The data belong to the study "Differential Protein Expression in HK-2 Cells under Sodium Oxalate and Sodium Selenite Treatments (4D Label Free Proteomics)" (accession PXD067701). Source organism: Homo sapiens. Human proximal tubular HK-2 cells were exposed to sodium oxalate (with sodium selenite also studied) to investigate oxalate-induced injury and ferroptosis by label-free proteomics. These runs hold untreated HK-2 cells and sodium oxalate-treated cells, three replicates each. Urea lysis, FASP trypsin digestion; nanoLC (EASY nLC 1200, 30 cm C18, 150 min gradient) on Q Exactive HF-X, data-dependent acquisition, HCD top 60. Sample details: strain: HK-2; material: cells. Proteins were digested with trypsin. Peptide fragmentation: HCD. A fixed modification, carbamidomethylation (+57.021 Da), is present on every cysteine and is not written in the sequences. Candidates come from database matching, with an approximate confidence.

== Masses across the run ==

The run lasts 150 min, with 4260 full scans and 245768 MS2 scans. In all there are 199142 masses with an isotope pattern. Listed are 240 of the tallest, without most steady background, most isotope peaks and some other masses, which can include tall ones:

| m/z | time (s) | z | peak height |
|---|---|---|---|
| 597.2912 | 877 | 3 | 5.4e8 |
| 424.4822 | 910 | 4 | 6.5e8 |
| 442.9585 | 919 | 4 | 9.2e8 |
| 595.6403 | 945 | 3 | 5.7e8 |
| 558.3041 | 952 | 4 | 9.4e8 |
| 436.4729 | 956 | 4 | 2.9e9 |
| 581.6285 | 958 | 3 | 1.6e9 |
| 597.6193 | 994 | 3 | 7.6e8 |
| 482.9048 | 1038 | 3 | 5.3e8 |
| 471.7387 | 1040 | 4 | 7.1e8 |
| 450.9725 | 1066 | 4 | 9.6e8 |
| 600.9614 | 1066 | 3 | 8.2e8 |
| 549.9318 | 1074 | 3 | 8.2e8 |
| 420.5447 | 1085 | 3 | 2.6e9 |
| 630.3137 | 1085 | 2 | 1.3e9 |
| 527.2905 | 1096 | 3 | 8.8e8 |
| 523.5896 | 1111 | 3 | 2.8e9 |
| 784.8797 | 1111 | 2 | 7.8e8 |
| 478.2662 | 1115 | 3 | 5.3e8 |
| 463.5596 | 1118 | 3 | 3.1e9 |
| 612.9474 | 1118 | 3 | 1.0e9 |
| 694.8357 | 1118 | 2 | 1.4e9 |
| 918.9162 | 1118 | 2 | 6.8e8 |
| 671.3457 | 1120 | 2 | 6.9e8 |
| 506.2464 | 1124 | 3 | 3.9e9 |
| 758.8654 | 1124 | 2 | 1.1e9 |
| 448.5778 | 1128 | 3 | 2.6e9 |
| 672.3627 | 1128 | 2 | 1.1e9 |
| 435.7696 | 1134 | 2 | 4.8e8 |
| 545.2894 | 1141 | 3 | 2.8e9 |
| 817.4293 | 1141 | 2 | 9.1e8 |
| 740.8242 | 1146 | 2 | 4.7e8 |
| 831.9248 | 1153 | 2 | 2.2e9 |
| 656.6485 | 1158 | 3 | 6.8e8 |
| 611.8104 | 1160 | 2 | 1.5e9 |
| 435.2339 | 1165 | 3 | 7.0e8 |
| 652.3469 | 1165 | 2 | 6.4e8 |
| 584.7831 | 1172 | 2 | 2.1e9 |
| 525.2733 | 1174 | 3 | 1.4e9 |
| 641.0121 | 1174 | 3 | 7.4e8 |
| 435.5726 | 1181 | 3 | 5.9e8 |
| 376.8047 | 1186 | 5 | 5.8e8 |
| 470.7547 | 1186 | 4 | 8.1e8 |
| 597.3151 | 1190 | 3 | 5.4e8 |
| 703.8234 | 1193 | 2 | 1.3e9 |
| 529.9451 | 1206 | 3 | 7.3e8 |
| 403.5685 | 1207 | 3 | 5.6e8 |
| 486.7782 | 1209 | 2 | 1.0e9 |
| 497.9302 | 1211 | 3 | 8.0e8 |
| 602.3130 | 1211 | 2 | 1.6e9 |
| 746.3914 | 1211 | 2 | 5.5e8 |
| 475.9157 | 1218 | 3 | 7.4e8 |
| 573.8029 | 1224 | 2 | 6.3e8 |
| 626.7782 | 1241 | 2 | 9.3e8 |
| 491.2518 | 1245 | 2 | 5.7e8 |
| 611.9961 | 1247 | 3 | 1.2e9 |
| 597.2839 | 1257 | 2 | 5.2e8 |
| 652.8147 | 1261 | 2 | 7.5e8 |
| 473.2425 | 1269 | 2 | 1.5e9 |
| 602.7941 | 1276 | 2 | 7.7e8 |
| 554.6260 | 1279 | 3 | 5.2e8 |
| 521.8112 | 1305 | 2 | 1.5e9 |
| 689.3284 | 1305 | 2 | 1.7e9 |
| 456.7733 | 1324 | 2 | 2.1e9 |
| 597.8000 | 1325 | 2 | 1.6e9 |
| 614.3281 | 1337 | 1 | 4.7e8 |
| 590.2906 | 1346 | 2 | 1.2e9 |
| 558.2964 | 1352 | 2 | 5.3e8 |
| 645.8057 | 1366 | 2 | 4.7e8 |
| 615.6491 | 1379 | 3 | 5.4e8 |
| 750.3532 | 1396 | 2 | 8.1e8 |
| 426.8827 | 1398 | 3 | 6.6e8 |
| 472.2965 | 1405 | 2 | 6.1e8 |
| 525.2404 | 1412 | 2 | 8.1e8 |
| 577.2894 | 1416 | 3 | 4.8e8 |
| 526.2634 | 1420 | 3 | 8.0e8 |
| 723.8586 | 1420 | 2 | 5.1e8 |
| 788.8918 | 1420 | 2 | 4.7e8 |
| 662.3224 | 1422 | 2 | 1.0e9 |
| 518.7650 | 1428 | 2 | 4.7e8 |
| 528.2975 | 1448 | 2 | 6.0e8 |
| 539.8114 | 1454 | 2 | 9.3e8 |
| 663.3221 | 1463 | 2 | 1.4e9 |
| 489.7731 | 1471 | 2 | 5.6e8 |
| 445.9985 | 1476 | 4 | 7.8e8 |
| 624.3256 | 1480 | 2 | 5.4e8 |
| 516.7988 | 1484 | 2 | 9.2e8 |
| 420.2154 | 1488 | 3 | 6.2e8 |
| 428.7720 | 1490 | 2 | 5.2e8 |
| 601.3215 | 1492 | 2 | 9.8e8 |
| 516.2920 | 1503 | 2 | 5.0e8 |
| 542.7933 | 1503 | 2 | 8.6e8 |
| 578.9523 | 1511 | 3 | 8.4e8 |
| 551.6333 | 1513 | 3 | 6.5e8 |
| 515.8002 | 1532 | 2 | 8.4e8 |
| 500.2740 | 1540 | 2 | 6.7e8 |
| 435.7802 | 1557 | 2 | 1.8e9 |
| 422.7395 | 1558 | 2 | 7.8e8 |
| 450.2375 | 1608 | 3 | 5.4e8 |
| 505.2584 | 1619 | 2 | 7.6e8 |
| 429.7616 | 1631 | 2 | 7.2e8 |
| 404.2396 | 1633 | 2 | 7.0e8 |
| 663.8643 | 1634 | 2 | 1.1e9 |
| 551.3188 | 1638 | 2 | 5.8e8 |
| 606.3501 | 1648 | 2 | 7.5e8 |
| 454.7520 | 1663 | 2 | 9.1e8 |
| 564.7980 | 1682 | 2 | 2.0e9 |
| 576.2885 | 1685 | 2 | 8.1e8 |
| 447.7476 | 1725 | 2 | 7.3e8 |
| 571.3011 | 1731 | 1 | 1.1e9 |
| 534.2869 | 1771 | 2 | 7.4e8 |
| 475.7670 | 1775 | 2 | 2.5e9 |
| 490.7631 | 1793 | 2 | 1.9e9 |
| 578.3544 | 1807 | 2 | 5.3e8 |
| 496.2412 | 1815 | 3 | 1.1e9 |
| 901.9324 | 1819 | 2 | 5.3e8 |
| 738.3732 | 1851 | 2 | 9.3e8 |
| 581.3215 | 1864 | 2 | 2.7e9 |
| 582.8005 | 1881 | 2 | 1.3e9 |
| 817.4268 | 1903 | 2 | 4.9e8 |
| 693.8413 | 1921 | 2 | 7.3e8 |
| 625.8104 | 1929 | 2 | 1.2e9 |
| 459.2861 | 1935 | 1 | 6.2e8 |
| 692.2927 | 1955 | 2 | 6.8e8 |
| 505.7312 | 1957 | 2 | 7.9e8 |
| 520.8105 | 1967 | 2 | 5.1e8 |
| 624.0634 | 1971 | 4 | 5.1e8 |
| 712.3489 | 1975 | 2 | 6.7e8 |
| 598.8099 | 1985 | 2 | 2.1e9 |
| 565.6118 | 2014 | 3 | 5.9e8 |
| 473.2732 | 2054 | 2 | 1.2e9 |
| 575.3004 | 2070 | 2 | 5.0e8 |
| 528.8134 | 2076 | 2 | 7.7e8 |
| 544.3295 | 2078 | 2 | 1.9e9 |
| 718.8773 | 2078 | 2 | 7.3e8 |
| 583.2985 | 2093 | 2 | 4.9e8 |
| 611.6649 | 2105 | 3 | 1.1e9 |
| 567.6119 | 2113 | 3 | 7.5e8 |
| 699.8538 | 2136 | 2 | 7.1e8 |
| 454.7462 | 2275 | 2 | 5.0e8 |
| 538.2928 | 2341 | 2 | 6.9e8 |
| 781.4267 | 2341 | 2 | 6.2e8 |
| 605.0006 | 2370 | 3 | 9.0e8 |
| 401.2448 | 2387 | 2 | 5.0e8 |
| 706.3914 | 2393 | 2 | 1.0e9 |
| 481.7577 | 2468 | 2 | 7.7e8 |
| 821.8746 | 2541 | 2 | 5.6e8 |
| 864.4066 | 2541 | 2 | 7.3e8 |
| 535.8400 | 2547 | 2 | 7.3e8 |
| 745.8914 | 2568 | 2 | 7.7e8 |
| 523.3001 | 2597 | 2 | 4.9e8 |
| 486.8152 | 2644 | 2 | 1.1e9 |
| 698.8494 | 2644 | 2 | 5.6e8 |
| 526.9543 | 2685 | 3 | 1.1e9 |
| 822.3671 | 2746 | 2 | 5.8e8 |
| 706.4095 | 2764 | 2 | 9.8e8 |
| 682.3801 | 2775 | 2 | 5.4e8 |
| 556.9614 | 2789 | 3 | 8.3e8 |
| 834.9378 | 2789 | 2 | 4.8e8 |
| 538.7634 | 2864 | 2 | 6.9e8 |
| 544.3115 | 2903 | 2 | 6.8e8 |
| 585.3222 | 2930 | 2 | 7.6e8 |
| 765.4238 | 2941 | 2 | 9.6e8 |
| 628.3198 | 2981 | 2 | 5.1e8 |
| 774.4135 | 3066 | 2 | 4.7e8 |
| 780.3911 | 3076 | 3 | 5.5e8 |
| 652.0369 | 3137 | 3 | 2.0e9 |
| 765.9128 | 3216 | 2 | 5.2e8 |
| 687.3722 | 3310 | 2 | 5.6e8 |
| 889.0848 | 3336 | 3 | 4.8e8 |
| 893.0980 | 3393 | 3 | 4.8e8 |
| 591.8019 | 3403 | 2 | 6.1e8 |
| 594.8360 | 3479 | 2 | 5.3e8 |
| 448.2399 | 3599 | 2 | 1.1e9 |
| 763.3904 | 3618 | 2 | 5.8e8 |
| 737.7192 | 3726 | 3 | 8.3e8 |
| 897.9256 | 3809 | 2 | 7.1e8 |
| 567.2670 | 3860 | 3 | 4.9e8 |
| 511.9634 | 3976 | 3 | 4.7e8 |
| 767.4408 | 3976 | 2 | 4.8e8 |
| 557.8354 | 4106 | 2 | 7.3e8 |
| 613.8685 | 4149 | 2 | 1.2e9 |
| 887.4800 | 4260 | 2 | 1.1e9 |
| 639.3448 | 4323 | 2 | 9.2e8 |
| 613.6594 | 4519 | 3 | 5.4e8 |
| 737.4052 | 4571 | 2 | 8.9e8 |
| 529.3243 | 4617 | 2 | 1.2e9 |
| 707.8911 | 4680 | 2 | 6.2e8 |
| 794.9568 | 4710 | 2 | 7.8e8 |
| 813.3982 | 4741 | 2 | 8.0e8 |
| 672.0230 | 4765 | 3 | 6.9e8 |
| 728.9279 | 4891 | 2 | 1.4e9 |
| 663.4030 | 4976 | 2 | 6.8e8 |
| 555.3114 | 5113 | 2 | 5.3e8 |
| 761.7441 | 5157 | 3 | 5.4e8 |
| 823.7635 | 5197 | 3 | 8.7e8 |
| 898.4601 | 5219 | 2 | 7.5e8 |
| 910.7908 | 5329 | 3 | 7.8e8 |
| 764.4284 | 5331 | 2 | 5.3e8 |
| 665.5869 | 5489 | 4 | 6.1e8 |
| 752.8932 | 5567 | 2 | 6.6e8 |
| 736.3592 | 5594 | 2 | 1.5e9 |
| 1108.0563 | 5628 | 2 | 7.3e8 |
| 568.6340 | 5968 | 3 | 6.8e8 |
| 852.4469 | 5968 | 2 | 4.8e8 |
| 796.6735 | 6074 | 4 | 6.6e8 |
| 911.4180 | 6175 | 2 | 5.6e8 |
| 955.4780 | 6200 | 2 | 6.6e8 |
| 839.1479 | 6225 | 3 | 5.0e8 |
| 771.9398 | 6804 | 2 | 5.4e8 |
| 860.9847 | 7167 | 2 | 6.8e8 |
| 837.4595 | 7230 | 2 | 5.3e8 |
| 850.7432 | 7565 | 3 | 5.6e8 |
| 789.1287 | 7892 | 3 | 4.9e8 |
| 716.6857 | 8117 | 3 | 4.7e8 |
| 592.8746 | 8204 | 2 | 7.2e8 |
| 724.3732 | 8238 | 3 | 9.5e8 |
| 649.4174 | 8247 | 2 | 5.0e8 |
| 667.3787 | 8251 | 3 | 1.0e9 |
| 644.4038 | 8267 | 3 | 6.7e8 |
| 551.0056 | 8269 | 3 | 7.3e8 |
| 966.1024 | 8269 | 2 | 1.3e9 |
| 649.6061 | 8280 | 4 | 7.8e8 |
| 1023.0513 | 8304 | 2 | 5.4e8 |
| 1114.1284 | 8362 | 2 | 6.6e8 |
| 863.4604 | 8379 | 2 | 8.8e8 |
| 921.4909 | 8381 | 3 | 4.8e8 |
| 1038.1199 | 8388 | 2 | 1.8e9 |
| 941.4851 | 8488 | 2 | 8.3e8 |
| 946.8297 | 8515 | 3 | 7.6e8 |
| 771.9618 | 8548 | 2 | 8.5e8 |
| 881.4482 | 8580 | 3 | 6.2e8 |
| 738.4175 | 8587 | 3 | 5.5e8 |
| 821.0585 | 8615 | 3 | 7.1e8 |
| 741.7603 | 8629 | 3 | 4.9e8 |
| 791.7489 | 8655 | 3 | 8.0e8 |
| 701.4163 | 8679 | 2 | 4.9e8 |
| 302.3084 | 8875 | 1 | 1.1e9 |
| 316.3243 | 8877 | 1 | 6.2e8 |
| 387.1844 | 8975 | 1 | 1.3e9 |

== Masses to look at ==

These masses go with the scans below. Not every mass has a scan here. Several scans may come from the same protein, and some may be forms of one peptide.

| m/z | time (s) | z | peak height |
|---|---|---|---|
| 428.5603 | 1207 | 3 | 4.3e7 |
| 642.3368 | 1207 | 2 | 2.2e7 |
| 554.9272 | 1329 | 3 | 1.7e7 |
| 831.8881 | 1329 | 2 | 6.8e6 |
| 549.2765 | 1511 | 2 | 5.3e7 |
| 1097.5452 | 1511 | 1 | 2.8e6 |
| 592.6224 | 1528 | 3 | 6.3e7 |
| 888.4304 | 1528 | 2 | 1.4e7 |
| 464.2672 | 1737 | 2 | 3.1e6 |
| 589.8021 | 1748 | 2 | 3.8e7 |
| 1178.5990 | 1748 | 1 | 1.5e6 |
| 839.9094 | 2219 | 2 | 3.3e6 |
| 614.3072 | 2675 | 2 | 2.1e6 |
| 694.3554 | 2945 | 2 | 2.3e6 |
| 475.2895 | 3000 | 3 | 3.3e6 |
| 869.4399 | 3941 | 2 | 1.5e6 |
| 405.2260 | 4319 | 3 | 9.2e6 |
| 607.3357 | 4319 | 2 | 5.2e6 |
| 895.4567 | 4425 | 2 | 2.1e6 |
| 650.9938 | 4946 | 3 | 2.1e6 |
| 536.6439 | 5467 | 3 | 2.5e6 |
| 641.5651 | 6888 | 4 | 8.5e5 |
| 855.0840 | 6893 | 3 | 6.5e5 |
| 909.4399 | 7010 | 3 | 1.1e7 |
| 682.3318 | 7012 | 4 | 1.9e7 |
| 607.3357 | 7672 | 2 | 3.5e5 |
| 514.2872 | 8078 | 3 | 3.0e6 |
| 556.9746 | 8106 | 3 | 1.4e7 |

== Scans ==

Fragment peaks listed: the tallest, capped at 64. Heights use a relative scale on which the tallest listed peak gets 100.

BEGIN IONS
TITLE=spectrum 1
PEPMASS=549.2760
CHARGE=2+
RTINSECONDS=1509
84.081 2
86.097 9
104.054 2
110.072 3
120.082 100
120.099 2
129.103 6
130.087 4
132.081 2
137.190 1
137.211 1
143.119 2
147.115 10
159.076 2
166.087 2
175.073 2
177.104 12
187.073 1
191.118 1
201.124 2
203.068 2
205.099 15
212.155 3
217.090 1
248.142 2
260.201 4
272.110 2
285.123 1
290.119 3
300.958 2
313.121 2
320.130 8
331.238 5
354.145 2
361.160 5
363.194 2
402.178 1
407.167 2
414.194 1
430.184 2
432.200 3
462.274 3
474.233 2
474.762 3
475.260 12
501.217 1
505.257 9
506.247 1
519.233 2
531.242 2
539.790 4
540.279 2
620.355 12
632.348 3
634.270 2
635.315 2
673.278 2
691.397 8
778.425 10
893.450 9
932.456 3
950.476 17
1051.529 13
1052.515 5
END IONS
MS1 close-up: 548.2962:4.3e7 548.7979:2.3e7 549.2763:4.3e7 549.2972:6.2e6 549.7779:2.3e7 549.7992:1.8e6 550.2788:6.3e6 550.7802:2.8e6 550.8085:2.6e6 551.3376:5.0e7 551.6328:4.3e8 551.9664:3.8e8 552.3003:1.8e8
Peaks accounted for: [(84.081, "imm(K-NH3)"), (86.097, "imm(L/I)"), (104.054, "imm(M)"), (120.082, "imm(F)"), (129.103, "y1-H2O"), (130.087, "y1-NH3"), (147.115, "y1"), (175.073, "int. DS-CO"), (177.104, "a2"), (203.068, "int. DS"), (205.099, "b2"), (260.201, "y2"), (272.110, "int. ASM-H2O"), (290.119, "int. ASM"), (320.130, "b3"), (331.238, "y3"), (361.160, "int. AASM"), (407.167, "b4"), (462.274, "y4"), (540.279, "p-H2O++"), (620.355, "y6"), (691.397, "y7"), (778.425, "y8"), (893.450, "y9"), (932.456, "y10-H2O"), (950.476, "y10")]
Best candidate: FGDSAASMAIK
Match confidence: near certain
Close rivals: nothing close

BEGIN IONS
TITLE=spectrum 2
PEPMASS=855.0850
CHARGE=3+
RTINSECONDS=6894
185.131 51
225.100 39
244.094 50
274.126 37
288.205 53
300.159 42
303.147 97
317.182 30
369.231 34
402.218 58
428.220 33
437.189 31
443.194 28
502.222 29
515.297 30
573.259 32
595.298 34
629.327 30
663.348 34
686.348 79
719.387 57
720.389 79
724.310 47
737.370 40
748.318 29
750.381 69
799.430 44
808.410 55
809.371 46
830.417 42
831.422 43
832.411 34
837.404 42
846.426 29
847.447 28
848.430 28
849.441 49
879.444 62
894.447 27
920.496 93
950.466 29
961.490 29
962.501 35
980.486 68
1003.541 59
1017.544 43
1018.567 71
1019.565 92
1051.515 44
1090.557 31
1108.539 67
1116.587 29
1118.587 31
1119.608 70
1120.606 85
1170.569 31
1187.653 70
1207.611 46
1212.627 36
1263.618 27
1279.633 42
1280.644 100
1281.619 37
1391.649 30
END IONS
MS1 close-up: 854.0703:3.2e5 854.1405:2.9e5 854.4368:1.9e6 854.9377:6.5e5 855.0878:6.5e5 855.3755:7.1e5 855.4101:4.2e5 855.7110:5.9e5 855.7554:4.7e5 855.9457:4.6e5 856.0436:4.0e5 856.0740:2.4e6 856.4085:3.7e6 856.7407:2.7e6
Peaks accounted for: [(225.100, "b2"), (288.205, "y2"), (443.194, "b7++"), (629.327, "y5"), (686.348, "y6"), (724.310, "b12++"), (748.318, "b6"), (799.430, "y7"), (809.371, "b14++"), (831.422, "y15-NH3++"), (1003.541, "y9"), (1116.587, "y10")]
Best candidate: SHDFNFHINYGDLGFLGPEDLR
Match confidence: very likely
Close rivals: nothing close

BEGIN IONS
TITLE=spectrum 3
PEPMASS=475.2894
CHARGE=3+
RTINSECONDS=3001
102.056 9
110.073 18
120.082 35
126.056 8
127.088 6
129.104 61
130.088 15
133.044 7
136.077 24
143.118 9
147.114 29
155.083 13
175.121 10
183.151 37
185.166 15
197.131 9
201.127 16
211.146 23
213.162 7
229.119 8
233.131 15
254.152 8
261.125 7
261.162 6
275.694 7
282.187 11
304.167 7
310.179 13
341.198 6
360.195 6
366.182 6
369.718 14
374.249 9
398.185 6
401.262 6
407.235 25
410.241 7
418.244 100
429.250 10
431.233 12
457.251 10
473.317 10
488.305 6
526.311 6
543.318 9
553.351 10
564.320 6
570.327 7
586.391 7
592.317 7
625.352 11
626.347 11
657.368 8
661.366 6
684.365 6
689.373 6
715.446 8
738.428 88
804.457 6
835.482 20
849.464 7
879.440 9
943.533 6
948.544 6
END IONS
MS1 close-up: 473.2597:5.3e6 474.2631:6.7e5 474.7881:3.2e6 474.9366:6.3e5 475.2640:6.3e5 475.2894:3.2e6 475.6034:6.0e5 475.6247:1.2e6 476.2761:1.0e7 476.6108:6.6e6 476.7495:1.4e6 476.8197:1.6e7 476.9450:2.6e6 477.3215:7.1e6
Peaks accounted for: [(102.056, "imm(E)"), (129.104, "y1-H2O"), (130.088, "y1-NH3"), (147.114, "y1"), (211.146, "b2-NH3"), (261.162, "y2"), (374.249, "y3"), (473.317, "y4"), (586.391, "y5"), (715.446, "y6"), (943.533, "y8")]
Best candidate: VKPGVPMEIVLNK
Match confidence: very likely
Close rivals: nothing close

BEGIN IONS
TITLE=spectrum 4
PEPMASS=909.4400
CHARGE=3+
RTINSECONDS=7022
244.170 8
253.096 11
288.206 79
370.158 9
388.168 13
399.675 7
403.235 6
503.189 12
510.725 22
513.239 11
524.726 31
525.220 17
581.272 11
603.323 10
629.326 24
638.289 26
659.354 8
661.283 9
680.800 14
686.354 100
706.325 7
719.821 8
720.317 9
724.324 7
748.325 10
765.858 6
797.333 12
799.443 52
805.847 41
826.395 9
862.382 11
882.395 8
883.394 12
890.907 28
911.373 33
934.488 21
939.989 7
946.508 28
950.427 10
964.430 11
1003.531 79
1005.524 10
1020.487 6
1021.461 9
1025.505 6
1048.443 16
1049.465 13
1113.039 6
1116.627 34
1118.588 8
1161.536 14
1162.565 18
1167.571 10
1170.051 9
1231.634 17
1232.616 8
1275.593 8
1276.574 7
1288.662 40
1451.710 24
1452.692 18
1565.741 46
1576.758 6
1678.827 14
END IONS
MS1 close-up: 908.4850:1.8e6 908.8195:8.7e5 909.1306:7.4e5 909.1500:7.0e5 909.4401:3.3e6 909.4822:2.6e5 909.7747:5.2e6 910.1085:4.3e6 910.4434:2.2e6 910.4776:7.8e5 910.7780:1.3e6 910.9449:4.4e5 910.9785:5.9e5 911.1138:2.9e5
Against scan 2, this peptide measures about 163.07 Da heavier. The peaks in common include scan 2's y2, y5, y6, y7 and y9. Shifted by that mass, divided by the ion's charge: that scan's b2 to 388.168 (b3 here), b6 to 911.373 (b7 here), b7++ to 524.726 (b8++ here), b12++ to 805.847 (b13++ here), b14++ to 890.907 (b15++ here).
Peaks accounted for: [(253.096, "int. HD"), (288.206, "y2"), (370.158, "b3-H2O"), (388.168, "b3"), (403.235, "y3"), (503.189, "b4"), (524.726, "b8++"), (581.272, "b9++"), (629.326, "y5"), (638.289, "b10++"), (686.354, "y6"), (719.821, "b11++"), (720.317, "b11++ 13C"), (748.325, "b12++"), (797.333, "b13-NH3++"), (799.443, "y7"), (805.847, "b13++"), (862.382, "b14++"), (882.395, "b15-NH3++"), (890.907, "b15++"), (911.373, "b7"), (946.508, "y8"), (964.430, "b16++"), (1003.531, "y9"), (1048.443, "b8"), (1049.465, "b18++"), (1116.627, "y10"), (1161.536, "y20-NH3++"), (1170.051, "y20++"), (1231.634, "y11"), (1276.574, "b22++"), (1288.662, "y12"), (1451.710, "y13"), (1565.741, "y14"), (1678.827, "y15")]
Best candidate: YSHDFNFHINYGDLGFLGPEDLR
Match confidence: near certain
Close rivals: nothing close

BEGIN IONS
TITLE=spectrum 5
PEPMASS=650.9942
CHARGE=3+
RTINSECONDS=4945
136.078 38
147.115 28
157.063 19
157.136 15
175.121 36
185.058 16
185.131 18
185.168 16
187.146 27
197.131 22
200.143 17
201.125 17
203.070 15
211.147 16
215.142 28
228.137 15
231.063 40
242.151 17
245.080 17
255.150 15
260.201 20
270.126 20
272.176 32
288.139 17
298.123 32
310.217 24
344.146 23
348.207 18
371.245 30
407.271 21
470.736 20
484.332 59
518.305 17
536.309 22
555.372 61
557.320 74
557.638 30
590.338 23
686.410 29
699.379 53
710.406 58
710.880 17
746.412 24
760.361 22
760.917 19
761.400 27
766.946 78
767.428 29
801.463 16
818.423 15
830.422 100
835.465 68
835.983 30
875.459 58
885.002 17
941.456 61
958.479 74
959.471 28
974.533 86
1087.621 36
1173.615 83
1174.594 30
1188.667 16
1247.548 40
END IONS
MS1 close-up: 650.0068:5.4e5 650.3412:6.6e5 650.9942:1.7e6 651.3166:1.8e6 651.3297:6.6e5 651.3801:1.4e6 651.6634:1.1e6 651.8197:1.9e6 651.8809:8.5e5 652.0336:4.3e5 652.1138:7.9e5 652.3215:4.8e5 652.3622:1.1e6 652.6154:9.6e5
Peaks accounted for: [(175.121, "y1"), (255.150, "y2-NH3"), (272.176, "y2"), (288.139, "a2"), (298.123, "b2-H2O"), (310.217, "int. LVP"), (348.207, "int. PLH"), (371.245, "y3"), (484.332, "y4"), (555.372, "y5"), (686.410, "y6"), (760.361, "b6-H2O"), (760.917, "y14++"), (818.423, "y15++"), (1173.615, "y11"), (1247.548, "b11-H2O")]
Best candidate: EWDPLHPSSTDMALVPR
Match confidence: near certain
Close rivals: nothing close

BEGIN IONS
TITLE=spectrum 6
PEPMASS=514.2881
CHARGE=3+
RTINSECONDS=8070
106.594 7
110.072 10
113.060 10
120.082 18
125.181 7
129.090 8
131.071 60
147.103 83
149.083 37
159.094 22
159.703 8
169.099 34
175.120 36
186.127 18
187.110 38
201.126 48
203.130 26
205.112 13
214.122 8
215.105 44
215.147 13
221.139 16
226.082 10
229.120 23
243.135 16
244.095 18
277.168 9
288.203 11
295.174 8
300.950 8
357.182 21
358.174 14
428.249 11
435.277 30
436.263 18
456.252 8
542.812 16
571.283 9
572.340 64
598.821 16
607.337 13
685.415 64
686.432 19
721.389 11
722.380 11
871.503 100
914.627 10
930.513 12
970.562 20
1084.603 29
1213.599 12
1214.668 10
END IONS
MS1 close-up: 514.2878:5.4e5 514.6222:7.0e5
Peaks accounted for: [(110.072, "imm(H)"), (120.082, "imm(F)"), (159.094, "imm(W)"), (175.120, "y1"), (186.127, "int. NV-CO"), (187.110, "a2"), (201.126, "int. DL-CO"), (214.122, "int. NV"), (215.105, "b2"), (229.120, "int. DL"), (243.135, "int. LE"), (244.095, "int. EN"), (288.203, "y2"), (357.182, "int. LEN"), (435.277, "y3"), (436.263, "y6++"), (456.252, "int. LENV"), (542.812, "y8++"), (571.283, "b5"), (572.340, "y4"), (598.821, "y9-NH3++"), (607.337, "y9++"), (685.415, "y5"), (721.389, "y11++"), (871.503, "y6"), (970.562, "y7"), (1084.603, "y8")]
Best candidate: VDLENVWLHFIR
Match confidence: near certain
Close rivals: nothing close

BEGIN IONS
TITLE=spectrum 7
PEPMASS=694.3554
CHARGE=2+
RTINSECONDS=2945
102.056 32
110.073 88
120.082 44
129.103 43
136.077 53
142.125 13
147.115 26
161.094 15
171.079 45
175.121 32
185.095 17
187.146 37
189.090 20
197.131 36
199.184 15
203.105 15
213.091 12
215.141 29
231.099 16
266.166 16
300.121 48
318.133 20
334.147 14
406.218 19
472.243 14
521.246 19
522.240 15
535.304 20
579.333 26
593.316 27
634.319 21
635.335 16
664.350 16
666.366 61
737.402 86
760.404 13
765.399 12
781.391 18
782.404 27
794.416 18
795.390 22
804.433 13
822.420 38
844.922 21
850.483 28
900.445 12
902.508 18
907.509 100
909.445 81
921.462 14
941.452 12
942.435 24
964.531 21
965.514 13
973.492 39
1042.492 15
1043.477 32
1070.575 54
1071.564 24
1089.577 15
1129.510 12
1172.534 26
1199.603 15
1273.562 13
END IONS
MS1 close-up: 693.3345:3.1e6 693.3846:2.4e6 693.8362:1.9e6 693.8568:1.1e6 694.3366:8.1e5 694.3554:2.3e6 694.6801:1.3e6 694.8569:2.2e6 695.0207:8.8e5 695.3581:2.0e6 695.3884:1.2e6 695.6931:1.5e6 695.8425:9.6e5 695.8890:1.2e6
Peaks accounted for: [(102.056, "imm(E)"), (120.082, "imm(F)"), (136.077, "imm(Y)"), (161.094, "a2"), (171.079, "b2-H2O"), (175.121, "y1"), (189.090, "b2"), (300.121, "b3-H2O"), (318.133, "b3"), (406.218, "y3-NH3"), (579.333, "y5"), (666.366, "y6"), (737.402, "y7"), (850.483, "y8"), (907.509, "y9"), (1070.575, "y10")]
Best candidate: STEYGLASGVFTR
Match confidence: near certain
Close rivals: nothing close

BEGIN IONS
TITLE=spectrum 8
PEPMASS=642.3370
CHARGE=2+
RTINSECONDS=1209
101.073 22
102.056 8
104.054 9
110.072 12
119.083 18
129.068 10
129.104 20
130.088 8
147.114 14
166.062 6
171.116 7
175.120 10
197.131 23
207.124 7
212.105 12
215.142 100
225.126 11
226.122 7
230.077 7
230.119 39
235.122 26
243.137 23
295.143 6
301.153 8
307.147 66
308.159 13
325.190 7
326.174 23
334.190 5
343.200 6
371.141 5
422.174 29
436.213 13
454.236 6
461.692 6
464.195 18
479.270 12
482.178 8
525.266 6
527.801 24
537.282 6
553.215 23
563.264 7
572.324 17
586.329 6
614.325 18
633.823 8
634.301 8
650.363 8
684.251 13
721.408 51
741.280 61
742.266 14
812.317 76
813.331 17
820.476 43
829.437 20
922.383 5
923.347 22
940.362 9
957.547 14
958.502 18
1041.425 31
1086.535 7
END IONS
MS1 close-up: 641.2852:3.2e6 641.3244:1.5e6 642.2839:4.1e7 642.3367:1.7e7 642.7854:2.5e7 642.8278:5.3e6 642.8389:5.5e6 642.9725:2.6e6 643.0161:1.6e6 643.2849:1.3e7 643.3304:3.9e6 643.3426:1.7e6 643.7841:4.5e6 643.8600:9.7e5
Peaks accounted for: [(101.073, "imm(Q)"), (110.072, "imm(H)"), (175.120, "y1"), (230.077, "b2"), (464.195, "b4"), (479.270, "y8++"), (527.801, "y9++"), (537.282, "y4"), (563.264, "b5"), (633.823, "p-NH3++"), (634.301, "b6"), (650.363, "y5"), (721.408, "y6"), (820.476, "y7"), (957.547, "y8")]
Best candidate: DNPHVALYQAR
Match confidence: near certain
Close rivals: nothing close

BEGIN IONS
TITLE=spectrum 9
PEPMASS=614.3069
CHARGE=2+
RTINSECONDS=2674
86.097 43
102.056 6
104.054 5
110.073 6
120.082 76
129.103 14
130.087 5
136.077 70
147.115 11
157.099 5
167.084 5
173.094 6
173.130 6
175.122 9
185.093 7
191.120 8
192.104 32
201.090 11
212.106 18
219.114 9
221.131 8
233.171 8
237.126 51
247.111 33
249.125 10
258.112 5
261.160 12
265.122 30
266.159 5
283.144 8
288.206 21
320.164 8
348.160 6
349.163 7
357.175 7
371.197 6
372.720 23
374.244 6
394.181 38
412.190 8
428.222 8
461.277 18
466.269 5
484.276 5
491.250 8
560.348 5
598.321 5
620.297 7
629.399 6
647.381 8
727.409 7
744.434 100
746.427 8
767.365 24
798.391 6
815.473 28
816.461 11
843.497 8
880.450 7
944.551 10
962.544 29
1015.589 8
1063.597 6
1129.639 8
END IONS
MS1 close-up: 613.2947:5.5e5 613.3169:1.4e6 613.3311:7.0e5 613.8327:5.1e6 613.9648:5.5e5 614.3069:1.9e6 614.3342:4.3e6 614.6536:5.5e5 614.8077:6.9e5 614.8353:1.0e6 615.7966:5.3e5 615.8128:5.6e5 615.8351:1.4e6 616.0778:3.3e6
Peaks accounted for: [(86.097, "imm(L/I)"), (102.056, "a1"), (120.082, "imm(F)"), (129.103, "y1-H2O"), (130.087, "y1-NH3"), (147.115, "y1"), (173.094, "a2"), (201.090, "b2"), (320.164, "a3"), (348.160, "b3"), (491.250, "y4"), (620.297, "y5"), (767.365, "y6"), (880.450, "y7")]
Best candidate: EAFIFETQDK
Match confidence: very likely
Close rivals: nothing close

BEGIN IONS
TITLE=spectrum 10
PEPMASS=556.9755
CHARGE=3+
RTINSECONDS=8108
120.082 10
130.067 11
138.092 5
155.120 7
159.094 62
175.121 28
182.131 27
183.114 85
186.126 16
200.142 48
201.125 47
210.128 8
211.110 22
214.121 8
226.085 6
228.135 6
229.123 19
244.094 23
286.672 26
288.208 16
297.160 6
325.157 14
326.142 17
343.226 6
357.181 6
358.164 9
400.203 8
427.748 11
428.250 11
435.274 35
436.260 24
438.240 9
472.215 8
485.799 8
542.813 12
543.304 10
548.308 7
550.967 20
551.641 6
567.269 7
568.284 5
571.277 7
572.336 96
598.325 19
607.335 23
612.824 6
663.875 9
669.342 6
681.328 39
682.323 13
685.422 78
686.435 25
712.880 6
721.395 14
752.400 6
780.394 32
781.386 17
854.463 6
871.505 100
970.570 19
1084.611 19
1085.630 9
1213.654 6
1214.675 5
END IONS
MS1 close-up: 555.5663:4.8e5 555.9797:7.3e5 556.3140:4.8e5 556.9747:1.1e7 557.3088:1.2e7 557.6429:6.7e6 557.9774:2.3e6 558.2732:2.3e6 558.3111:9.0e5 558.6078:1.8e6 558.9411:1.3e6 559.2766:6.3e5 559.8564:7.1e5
Compared with scan 6, this peptide measures about 128.06 Da heavier. Recurring here: that scan's y5, y6, y6++, y7, y8, y8++, y9++ and y11++.
Peaks accounted for: [(120.082, "imm(F)"), (159.094, "imm(W)"), (175.121, "y1"), (186.126, "int. NV-CO"), (200.142, "a2"), (201.125, "int. DL-CO"), (210.128, "b2-H2O"), (211.110, "b2-NH3"), (214.121, "int. NV"), (226.085, "int. EN-H2O"), (228.135, "b2"), (229.123, "int. DL"), (244.094, "int. EN"), (286.672, "y4++"), (288.208, "y2"), (325.157, "b3-H2O"), (326.142, "b3-NH3"), (357.181, "int. LEN"), (358.164, "int. DLE"), (400.203, "int. NVW"), (427.748, "y6-NH3++"), (428.250, "y6-NH3++ 13C"), (435.274, "y3"), (436.260, "y6++"), (438.240, "b4-H2O"), (542.813, "y8++"), (550.967, "p-H2O+++"), (572.336, "y4"), (598.325, "y9-H2O++"), (607.335, "y9++"), (663.875, "y10++"), (681.328, "b6-H2O"), (682.323, "b6-NH3"), (685.422, "y5"), (712.880, "y11-NH3++"), (721.395, "y11++"), (780.394, "b7-H2O"), (781.386, "b7-NH3"), (854.463, "y6-NH3"), (871.505, "y6"), (970.570, "y7"), (1084.611, "y8"), (1213.654, "y9")]
Best candidate: QVDLENVWLHFIR
Match confidence: near certain
Close rivals: nothing close

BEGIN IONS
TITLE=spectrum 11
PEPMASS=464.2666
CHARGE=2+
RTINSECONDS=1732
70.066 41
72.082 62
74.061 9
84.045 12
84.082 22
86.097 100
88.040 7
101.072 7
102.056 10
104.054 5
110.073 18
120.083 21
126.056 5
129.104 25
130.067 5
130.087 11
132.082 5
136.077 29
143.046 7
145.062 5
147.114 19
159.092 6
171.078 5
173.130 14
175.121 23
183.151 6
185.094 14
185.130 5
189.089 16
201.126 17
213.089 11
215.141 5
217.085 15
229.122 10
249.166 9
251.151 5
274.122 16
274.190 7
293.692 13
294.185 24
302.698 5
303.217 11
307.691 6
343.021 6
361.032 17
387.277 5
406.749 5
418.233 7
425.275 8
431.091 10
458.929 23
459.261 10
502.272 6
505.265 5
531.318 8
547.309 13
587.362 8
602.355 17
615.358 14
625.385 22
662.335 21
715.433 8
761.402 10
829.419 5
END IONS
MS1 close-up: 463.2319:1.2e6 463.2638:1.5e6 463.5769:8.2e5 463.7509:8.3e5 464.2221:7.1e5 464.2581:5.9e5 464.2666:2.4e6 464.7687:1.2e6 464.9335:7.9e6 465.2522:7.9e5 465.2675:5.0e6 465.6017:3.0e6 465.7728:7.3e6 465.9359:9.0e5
Peaks accounted for: [(70.066, "imm(P)"), (84.045, "imm(E-H2O)"), (84.082, "imm(K-NH3)"), (86.097, "imm(L/I)"), (88.040, "a1"), (102.056, "imm(E)"), (129.104, "y1-H2O"), (130.087, "y1-NH3"), (147.114, "y1"), (185.094, "a2"), (213.089, "b2"), (406.749, "y8++"), (418.233, "y4"), (531.318, "y5"), (602.355, "y6"), (715.433, "y7")]
Best candidate: DPLALAAEK
Match confidence: very likely
Close rivals: nothing close

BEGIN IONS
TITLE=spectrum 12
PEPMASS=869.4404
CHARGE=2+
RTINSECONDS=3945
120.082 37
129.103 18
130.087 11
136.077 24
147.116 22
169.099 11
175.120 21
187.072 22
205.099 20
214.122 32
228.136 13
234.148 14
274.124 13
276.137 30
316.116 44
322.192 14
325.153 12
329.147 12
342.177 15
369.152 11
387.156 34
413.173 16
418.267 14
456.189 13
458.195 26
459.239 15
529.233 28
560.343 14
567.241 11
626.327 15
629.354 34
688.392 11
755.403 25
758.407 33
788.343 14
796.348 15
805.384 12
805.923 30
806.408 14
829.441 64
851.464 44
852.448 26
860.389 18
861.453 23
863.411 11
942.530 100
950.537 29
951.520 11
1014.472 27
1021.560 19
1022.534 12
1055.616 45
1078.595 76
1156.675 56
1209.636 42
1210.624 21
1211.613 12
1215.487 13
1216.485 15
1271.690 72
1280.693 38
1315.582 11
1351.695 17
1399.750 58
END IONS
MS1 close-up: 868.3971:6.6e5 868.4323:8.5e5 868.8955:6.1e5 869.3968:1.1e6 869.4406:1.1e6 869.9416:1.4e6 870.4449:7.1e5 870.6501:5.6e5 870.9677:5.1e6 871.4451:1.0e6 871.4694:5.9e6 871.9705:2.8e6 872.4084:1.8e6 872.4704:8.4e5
Peaks accounted for: [(129.103, "y1-H2O"), (130.087, "y1-NH3"), (136.077, "imm(Y)"), (147.116, "y1"), (187.072, "b2"), (228.136, "int. GAV"), (234.148, "y2"), (274.124, "int. AAM"), (316.116, "b3"), (342.177, "int. QAAA"), (387.156, "b4"), (418.267, "y4"), (458.195, "b5"), (529.233, "b6"), (560.343, "y6"), (688.392, "y7"), (788.343, "b9"), (851.464, "y8"), (950.537, "y9"), (1021.560, "y10"), (1078.595, "y11"), (1209.636, "y12"), (1280.693, "y13"), (1351.695, "y14")]
Best candidate: ADEAAAMGAVYQAAALSK
Match confidence: near certain
Close rivals: nothing close

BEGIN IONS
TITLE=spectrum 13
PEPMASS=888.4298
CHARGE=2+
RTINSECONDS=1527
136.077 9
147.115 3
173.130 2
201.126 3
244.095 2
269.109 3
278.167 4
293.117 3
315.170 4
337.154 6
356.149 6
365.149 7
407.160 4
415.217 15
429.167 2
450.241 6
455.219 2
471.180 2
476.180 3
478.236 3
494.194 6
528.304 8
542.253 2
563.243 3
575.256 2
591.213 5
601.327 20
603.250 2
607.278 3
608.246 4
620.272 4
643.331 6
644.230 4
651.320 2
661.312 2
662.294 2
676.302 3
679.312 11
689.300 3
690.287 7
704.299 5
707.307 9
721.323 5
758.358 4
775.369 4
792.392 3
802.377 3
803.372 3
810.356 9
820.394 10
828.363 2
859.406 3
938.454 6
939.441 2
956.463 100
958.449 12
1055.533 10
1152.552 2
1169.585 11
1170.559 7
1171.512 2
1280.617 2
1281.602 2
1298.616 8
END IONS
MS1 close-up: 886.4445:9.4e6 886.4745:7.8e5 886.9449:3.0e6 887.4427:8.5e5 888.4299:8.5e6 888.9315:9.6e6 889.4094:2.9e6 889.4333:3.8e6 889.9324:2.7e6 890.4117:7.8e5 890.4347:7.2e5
Peaks accounted for: [(136.077, "imm(Y)"), (147.115, "y1"), (173.130, "a2"), (201.126, "b2"), (244.095, "int. EN"), (269.109, "int. HM"), (293.117, "int. YE"), (315.170, "b4"), (365.149, "int. SGGY"), (407.160, "int. YEN"), (415.217, "y3"), (429.167, "int. PTDD"), (450.241, "a5"), (478.236, "b5"), (528.304, "y4"), (542.253, "int. PTDDI"), (607.278, "b6"), (643.331, "y5"), (679.312, "int. PTDDIH"), (704.299, "b7-NH3"), (721.323, "b7"), (758.358, "y6"), (802.377, "b8-H2O"), (803.372, "b8-NH3"), (820.394, "b8"), (859.406, "y7"), (938.454, "y8-H2O"), (939.441, "y8-NH3"), (956.463, "y8"), (1055.533, "y9"), (1152.552, "y10-NH3"), (1169.585, "y10"), (1280.617, "y11-H2O"), (1281.602, "y11-NH3"), (1298.616, "y11")]
Best candidate: ISGGYENVPTDDIHMK
Match confidence: near certain
Close rivals: nothing close

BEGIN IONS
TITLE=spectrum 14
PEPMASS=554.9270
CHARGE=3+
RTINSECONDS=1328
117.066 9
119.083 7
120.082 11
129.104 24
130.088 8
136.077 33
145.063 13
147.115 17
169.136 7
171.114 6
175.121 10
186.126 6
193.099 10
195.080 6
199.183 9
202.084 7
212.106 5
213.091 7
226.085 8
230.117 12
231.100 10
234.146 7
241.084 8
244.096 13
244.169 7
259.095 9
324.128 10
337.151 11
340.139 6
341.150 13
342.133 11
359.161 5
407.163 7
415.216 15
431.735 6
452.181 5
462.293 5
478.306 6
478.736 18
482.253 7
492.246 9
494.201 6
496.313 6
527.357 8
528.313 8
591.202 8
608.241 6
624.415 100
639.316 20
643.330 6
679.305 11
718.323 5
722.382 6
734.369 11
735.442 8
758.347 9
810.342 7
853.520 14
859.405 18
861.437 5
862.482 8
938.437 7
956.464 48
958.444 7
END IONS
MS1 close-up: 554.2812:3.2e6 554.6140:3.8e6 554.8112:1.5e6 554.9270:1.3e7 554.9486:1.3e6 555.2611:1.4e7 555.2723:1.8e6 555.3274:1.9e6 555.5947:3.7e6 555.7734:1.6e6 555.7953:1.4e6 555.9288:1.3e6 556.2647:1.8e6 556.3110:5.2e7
Against scan 13, this peptide measures about 113.09 Da lighter. The peaks in common include scan 13's y1, y3, y5, y6, y7 and y8. Moved by the same mass: scan 13's b4 to 202.084 (b3 here), b6 to 494.201 (b5 here), b7 to 608.241 (b6 here).
Peaks accounted for: [(117.066, "a2"), (129.104, "y1-H2O"), (130.088, "y1-NH3"), (136.077, "imm(Y)"), (145.063, "b2"), (147.115, "y1"), (202.084, "b3"), (407.163, "int. YEN"), (415.216, "y3"), (478.736, "y8++"), (494.201, "b5"), (591.202, "b6-NH3"), (608.241, "b6"), (643.330, "y5"), (758.347, "y6"), (859.405, "y7"), (938.437, "y8-H2O"), (956.464, "y8")]
Best candidate: SGGYENVPTDDIHMK
Match confidence: near certain
Close rivals: nothing close

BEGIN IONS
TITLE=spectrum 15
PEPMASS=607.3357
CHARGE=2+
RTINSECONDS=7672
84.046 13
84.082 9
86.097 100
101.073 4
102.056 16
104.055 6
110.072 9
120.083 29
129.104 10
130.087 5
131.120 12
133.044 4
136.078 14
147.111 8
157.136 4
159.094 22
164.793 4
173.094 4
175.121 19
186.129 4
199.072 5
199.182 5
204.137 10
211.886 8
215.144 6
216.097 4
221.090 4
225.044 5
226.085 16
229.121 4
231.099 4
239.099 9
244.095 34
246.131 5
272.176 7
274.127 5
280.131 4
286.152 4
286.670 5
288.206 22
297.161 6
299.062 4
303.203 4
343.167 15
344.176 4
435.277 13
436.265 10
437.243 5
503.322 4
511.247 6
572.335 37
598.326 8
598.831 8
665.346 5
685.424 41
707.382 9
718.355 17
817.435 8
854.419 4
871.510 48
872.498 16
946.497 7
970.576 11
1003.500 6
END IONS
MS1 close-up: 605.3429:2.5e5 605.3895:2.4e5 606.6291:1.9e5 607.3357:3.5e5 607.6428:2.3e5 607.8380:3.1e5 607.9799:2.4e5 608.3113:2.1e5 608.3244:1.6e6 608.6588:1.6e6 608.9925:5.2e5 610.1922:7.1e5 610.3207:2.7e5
Against scan 6, this peptide measures about 327.19 Da lighter. Shared peaks include that scan's y1, y2, y3, y4, y5, y6 and y7. Moved by the same mass: that scan's b5 to 244.095 (b2 here).
Peaks accounted for: [(84.046, "imm(E-H2O)"), (86.097, "imm(L/I)"), (102.056, "a1"), (110.072, "imm(H)"), (120.083, "imm(F)"), (159.094, "imm(W)"), (175.121, "y1"), (216.097, "a2"), (226.085, "b2-H2O"), (244.095, "b2"), (286.670, "y4++"), (288.206, "y2"), (343.167, "b3"), (435.277, "y3"), (572.335, "y4"), (598.326, "p-H2O++"), (598.831, "p-NH3++"), (685.424, "y5"), (871.510, "y6"), (970.576, "y7")]
Best candidate: ENVWLHFIR
Match confidence: near certain
Close rivals: nothing close

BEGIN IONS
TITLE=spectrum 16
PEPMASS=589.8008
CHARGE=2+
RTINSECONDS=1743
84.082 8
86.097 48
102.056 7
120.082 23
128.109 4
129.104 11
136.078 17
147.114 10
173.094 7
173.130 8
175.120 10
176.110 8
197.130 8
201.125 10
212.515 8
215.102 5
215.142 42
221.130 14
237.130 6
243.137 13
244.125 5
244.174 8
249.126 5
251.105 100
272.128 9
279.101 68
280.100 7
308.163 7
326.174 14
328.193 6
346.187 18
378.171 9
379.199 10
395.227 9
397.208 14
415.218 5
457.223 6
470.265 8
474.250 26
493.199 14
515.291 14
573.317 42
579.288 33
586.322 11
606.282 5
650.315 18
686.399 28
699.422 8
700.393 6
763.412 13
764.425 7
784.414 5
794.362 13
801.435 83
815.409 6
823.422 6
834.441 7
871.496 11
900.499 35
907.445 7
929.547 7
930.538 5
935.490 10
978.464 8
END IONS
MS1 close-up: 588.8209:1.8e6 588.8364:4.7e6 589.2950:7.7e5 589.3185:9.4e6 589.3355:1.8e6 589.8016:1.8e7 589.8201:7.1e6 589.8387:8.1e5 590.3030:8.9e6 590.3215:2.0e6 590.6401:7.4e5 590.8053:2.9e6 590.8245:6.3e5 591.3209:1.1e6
Peaks accounted for: [(86.097, "imm(L/I)"), (136.078, "imm(Y)"), (175.120, "y1"), (251.105, "a2"), (279.101, "b2"), (328.193, "int. VDI"), (346.187, "y3"), (378.171, "b3"), (457.223, "y4-NH3"), (474.250, "y4"), (493.199, "b4"), (573.317, "y5"), (606.282, "b5"), (686.399, "y6"), (784.414, "y7-NH3"), (801.435, "y7"), (815.409, "b7-H2O"), (900.499, "y8")]
Best candidate: DYVDIVQGNR
Match confidence: near certain
Close rivals: nothing close

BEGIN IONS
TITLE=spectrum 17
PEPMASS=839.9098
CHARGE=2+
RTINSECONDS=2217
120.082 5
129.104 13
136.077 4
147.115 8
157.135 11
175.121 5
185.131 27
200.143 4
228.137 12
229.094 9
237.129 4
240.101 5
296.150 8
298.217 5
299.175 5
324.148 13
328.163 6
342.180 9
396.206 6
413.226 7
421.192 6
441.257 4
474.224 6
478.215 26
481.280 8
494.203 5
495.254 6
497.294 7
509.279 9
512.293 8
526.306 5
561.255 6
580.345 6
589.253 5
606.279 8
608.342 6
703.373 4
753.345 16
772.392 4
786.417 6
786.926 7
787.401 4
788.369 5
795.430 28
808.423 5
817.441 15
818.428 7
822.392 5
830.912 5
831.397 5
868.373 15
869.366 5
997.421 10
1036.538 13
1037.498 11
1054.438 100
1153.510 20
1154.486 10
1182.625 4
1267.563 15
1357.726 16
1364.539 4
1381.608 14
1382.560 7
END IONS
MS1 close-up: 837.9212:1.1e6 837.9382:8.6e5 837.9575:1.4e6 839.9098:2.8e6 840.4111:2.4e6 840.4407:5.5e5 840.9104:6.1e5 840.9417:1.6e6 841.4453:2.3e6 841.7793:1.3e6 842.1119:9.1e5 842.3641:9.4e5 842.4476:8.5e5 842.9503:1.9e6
Peaks accounted for: [(120.082, "imm(F)"), (129.104, "y1-H2O"), (147.115, "y1"), (157.135, "a2"), (185.131, "b2"), (200.143, "int. LN-CO"), (228.137, "int. LN"), (298.217, "b3"), (299.175, "int. ALN"), (328.163, "int. NNV"), (342.180, "int. LNN"), (421.192, "y4"), (478.215, "y5"), (509.279, "b5-NH3"), (526.306, "b5"), (589.253, "y6-NH3"), (606.279, "y6"), (753.345, "y7"), (831.397, "p-NH3++"), (868.373, "y8"), (997.421, "y9"), (1054.438, "y10"), (1153.510, "y11"), (1267.563, "y12"), (1381.608, "y13")]
Best candidate: IALNNVGEDFQGGGCK
Match confidence: near certain
Close rivals: nothing close

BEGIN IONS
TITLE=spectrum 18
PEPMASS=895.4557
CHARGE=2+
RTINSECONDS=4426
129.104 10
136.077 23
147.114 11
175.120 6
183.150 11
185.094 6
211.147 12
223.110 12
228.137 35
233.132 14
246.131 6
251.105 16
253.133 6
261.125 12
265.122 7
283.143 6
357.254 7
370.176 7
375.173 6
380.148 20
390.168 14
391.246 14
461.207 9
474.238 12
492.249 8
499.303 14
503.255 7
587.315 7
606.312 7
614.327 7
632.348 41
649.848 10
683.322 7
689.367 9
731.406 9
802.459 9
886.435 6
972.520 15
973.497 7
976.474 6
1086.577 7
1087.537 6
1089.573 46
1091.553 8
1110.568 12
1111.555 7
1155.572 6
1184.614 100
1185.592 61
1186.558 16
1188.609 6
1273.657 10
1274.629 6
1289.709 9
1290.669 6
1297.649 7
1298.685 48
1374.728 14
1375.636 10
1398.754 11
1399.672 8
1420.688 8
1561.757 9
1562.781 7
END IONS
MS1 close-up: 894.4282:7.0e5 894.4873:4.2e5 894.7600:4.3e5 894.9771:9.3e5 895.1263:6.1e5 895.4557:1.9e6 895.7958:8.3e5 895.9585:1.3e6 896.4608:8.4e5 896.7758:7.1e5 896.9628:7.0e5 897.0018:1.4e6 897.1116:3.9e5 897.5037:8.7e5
Peaks accounted for: [(129.104, "y1-H2O"), (147.114, "y1"), (185.094, "b2"), (370.176, "b4"), (606.312, "y6"), (683.322, "b7-H2O"), (1089.573, "y10")]
Best candidate: SPGQMTVPLCIGVSTDK
Match confidence: very likely
Close rivals: nothing close

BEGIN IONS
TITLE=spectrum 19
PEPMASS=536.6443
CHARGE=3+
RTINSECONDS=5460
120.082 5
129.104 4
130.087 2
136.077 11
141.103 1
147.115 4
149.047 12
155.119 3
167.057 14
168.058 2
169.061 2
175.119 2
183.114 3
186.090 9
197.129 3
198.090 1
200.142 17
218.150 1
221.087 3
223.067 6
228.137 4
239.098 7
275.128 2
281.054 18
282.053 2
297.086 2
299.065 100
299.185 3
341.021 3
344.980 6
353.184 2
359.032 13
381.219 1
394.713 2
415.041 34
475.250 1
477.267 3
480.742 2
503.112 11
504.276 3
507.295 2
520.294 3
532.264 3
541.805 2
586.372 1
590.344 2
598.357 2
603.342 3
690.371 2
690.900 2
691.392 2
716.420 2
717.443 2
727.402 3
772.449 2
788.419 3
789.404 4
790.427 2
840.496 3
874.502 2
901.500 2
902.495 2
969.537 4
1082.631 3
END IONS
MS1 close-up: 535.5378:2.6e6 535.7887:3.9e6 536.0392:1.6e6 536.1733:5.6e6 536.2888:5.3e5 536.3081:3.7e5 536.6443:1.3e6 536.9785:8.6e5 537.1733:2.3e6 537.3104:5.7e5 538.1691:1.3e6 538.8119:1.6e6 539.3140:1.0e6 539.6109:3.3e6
Peaks accounted for: [(129.104, "y1-H2O"), (130.087, "y1-NH3"), (147.115, "y1"), (541.805, "y9++"), (598.357, "y5"), (727.402, "y6"), (840.496, "y7")]
Best candidate: QQRLNQLEKPPEK
Match confidence: toss-up
Close rivals: nothing close
Further peaks fit a co-eluting peptide: HHISIAEIYETELVDIEK, 4+, precursor 535.54. Ions: b2 275.128, b4 475.250, y4 504.276, y5 603.342, b7 788.419, b8 901.500

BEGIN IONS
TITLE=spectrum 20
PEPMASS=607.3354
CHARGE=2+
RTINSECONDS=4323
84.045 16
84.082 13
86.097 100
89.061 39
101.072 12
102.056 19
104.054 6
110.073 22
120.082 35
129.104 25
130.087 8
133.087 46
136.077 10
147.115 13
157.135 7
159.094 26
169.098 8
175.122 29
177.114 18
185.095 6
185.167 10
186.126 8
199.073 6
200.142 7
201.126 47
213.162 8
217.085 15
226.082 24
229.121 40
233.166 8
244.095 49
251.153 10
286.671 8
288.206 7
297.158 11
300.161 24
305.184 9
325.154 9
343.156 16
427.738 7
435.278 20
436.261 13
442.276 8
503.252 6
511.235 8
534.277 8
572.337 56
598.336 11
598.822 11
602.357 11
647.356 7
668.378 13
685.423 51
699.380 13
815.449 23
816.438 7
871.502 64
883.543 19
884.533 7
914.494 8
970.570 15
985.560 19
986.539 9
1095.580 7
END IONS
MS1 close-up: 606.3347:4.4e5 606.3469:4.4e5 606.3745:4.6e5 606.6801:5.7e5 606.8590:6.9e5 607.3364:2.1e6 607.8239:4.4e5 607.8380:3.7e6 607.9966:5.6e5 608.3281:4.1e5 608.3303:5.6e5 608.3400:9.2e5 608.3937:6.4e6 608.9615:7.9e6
Same precursor as scan 15, but 56 min earlier. The peaks in common include that scan's y1, y2, y3, y4, y4++, y5, y6 and y7.
Peaks accounted for: [(84.045, "imm(E-H2O)"), (86.097, "imm(L/I)"), (102.056, "a1"), (110.073, "imm(H)"), (120.082, "imm(F)"), (159.094, "imm(W)"), (175.122, "y1"), (226.082, "b2-H2O"), (244.095, "b2"), (251.153, "int. LH"), (286.671, "y4++"), (288.206, "y2"), (325.154, "b3-H2O"), (427.738, "y6-NH3++"), (435.278, "y3"), (436.261, "y6++"), (511.235, "b4-H2O"), (572.337, "y4"), (598.336, "p-H2O++"), (598.822, "p-NH3++"), (685.423, "y5"), (871.502, "y6"), (970.570, "y7")]
Best candidate: ENVWLHFIR
Match confidence: near certain
Close rivals: nothing close

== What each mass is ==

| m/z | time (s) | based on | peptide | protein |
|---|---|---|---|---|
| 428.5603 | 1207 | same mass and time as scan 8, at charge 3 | DNPHVALYQAR | HYOU1 |
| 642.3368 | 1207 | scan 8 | DNPHVALYQAR | HYOU1 |
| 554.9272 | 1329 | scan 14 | SGGYENVPTDDIHMK | PLOD2 |
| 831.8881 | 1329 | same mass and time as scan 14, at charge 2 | SGGYENVPTDDIHMK | PLOD2 |
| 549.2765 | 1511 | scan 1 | FGDSAASMAIK | HYOU1 |
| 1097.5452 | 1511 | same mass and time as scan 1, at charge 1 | FGDSAASMAIK | HYOU1 |
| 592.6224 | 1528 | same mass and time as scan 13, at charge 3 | ISGGYENVPTDDIHMK | PLOD2 |
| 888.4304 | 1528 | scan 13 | ISGGYENVPTDDIHMK | PLOD2 |
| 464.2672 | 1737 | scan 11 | DPLALAAEK | ALDH1L2 |
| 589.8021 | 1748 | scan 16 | DYVDIVQGNR | PLOD2 |
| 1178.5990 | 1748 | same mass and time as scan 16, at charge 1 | DYVDIVQGNR | PLOD2 |
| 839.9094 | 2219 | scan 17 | IALNNVGEDFQGGGCK | PLOD2 |
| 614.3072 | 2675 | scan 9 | EAFIFETQDK | HYOU1 |
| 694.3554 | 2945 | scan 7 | STEYGLASGVFTR | ALDH1L2 |
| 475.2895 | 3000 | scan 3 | VKPGVPMEIVLNK | HYOU1 |
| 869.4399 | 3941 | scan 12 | ADEAAAMGAVYQAAALSK | HYOU1 |
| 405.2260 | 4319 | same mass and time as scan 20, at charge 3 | ENVWLHFIR | PLOD2 |
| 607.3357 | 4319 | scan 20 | ENVWLHFIR | PLOD2 |
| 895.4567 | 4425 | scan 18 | SPGQMTVPLCIGVSTDK | HJURP |
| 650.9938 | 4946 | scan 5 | EWDPLHPSSTDMALVPR | HJURP |
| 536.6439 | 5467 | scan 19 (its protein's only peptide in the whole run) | QQRLNQLEKPPEK (uncertain) | FAM107A, if the peptide is right (rests on one peptide) |
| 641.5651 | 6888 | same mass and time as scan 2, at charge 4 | SHDFNFHINYGDLGFLGPEDLR | HYOU1 |
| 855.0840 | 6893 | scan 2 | SHDFNFHINYGDLGFLGPEDLR | HYOU1 |
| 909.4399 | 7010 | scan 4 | YSHDFNFHINYGDLGFLGPEDLR | HYOU1 |
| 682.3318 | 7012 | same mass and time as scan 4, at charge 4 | YSHDFNFHINYGDLGFLGPEDLR | HYOU1 |
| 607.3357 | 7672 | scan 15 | ENVWLHFIR | PLOD2 |
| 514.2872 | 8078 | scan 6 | VDLENVWLHFIR | PLOD2 |
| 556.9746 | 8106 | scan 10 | QVDLENVWLHFIR | PLOD2 |

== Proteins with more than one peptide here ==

- Scans 1, 2, 3, 4, 8, 9 and 12: 7 peptides of Hypoxia up-regulated protein 1 (HYOU1, Q9Y4L1). These scans cover residues 50-62, 81-91, 109-119, 411-428, 487-509 and 744-753 of its 999 residues.
- Scans 5 and 18: 2 peptides of Holliday junction recognition protein (HJURP, Q8NCD3). These scans cover residues 214-230 and 595-611 of its 748 residues.
- Scans 6, 10, 13, 14, 15, 16, 17 and 20: 7 peptides of Procollagen-lysine,2-oxoglutarate 5-dioxygenase 2 (PLOD2, O00469). These scans cover residues 443-452, 599-627 and 676-691 of its 737 residues.
- Scans 7 and 11: 2 peptides of Mitochondrial 10-formyltetrahydrofolate dehydrogenase (ALDH1L2, Q3SY69). These scans cover residues 62-70 and 850-862 of its 923 residues.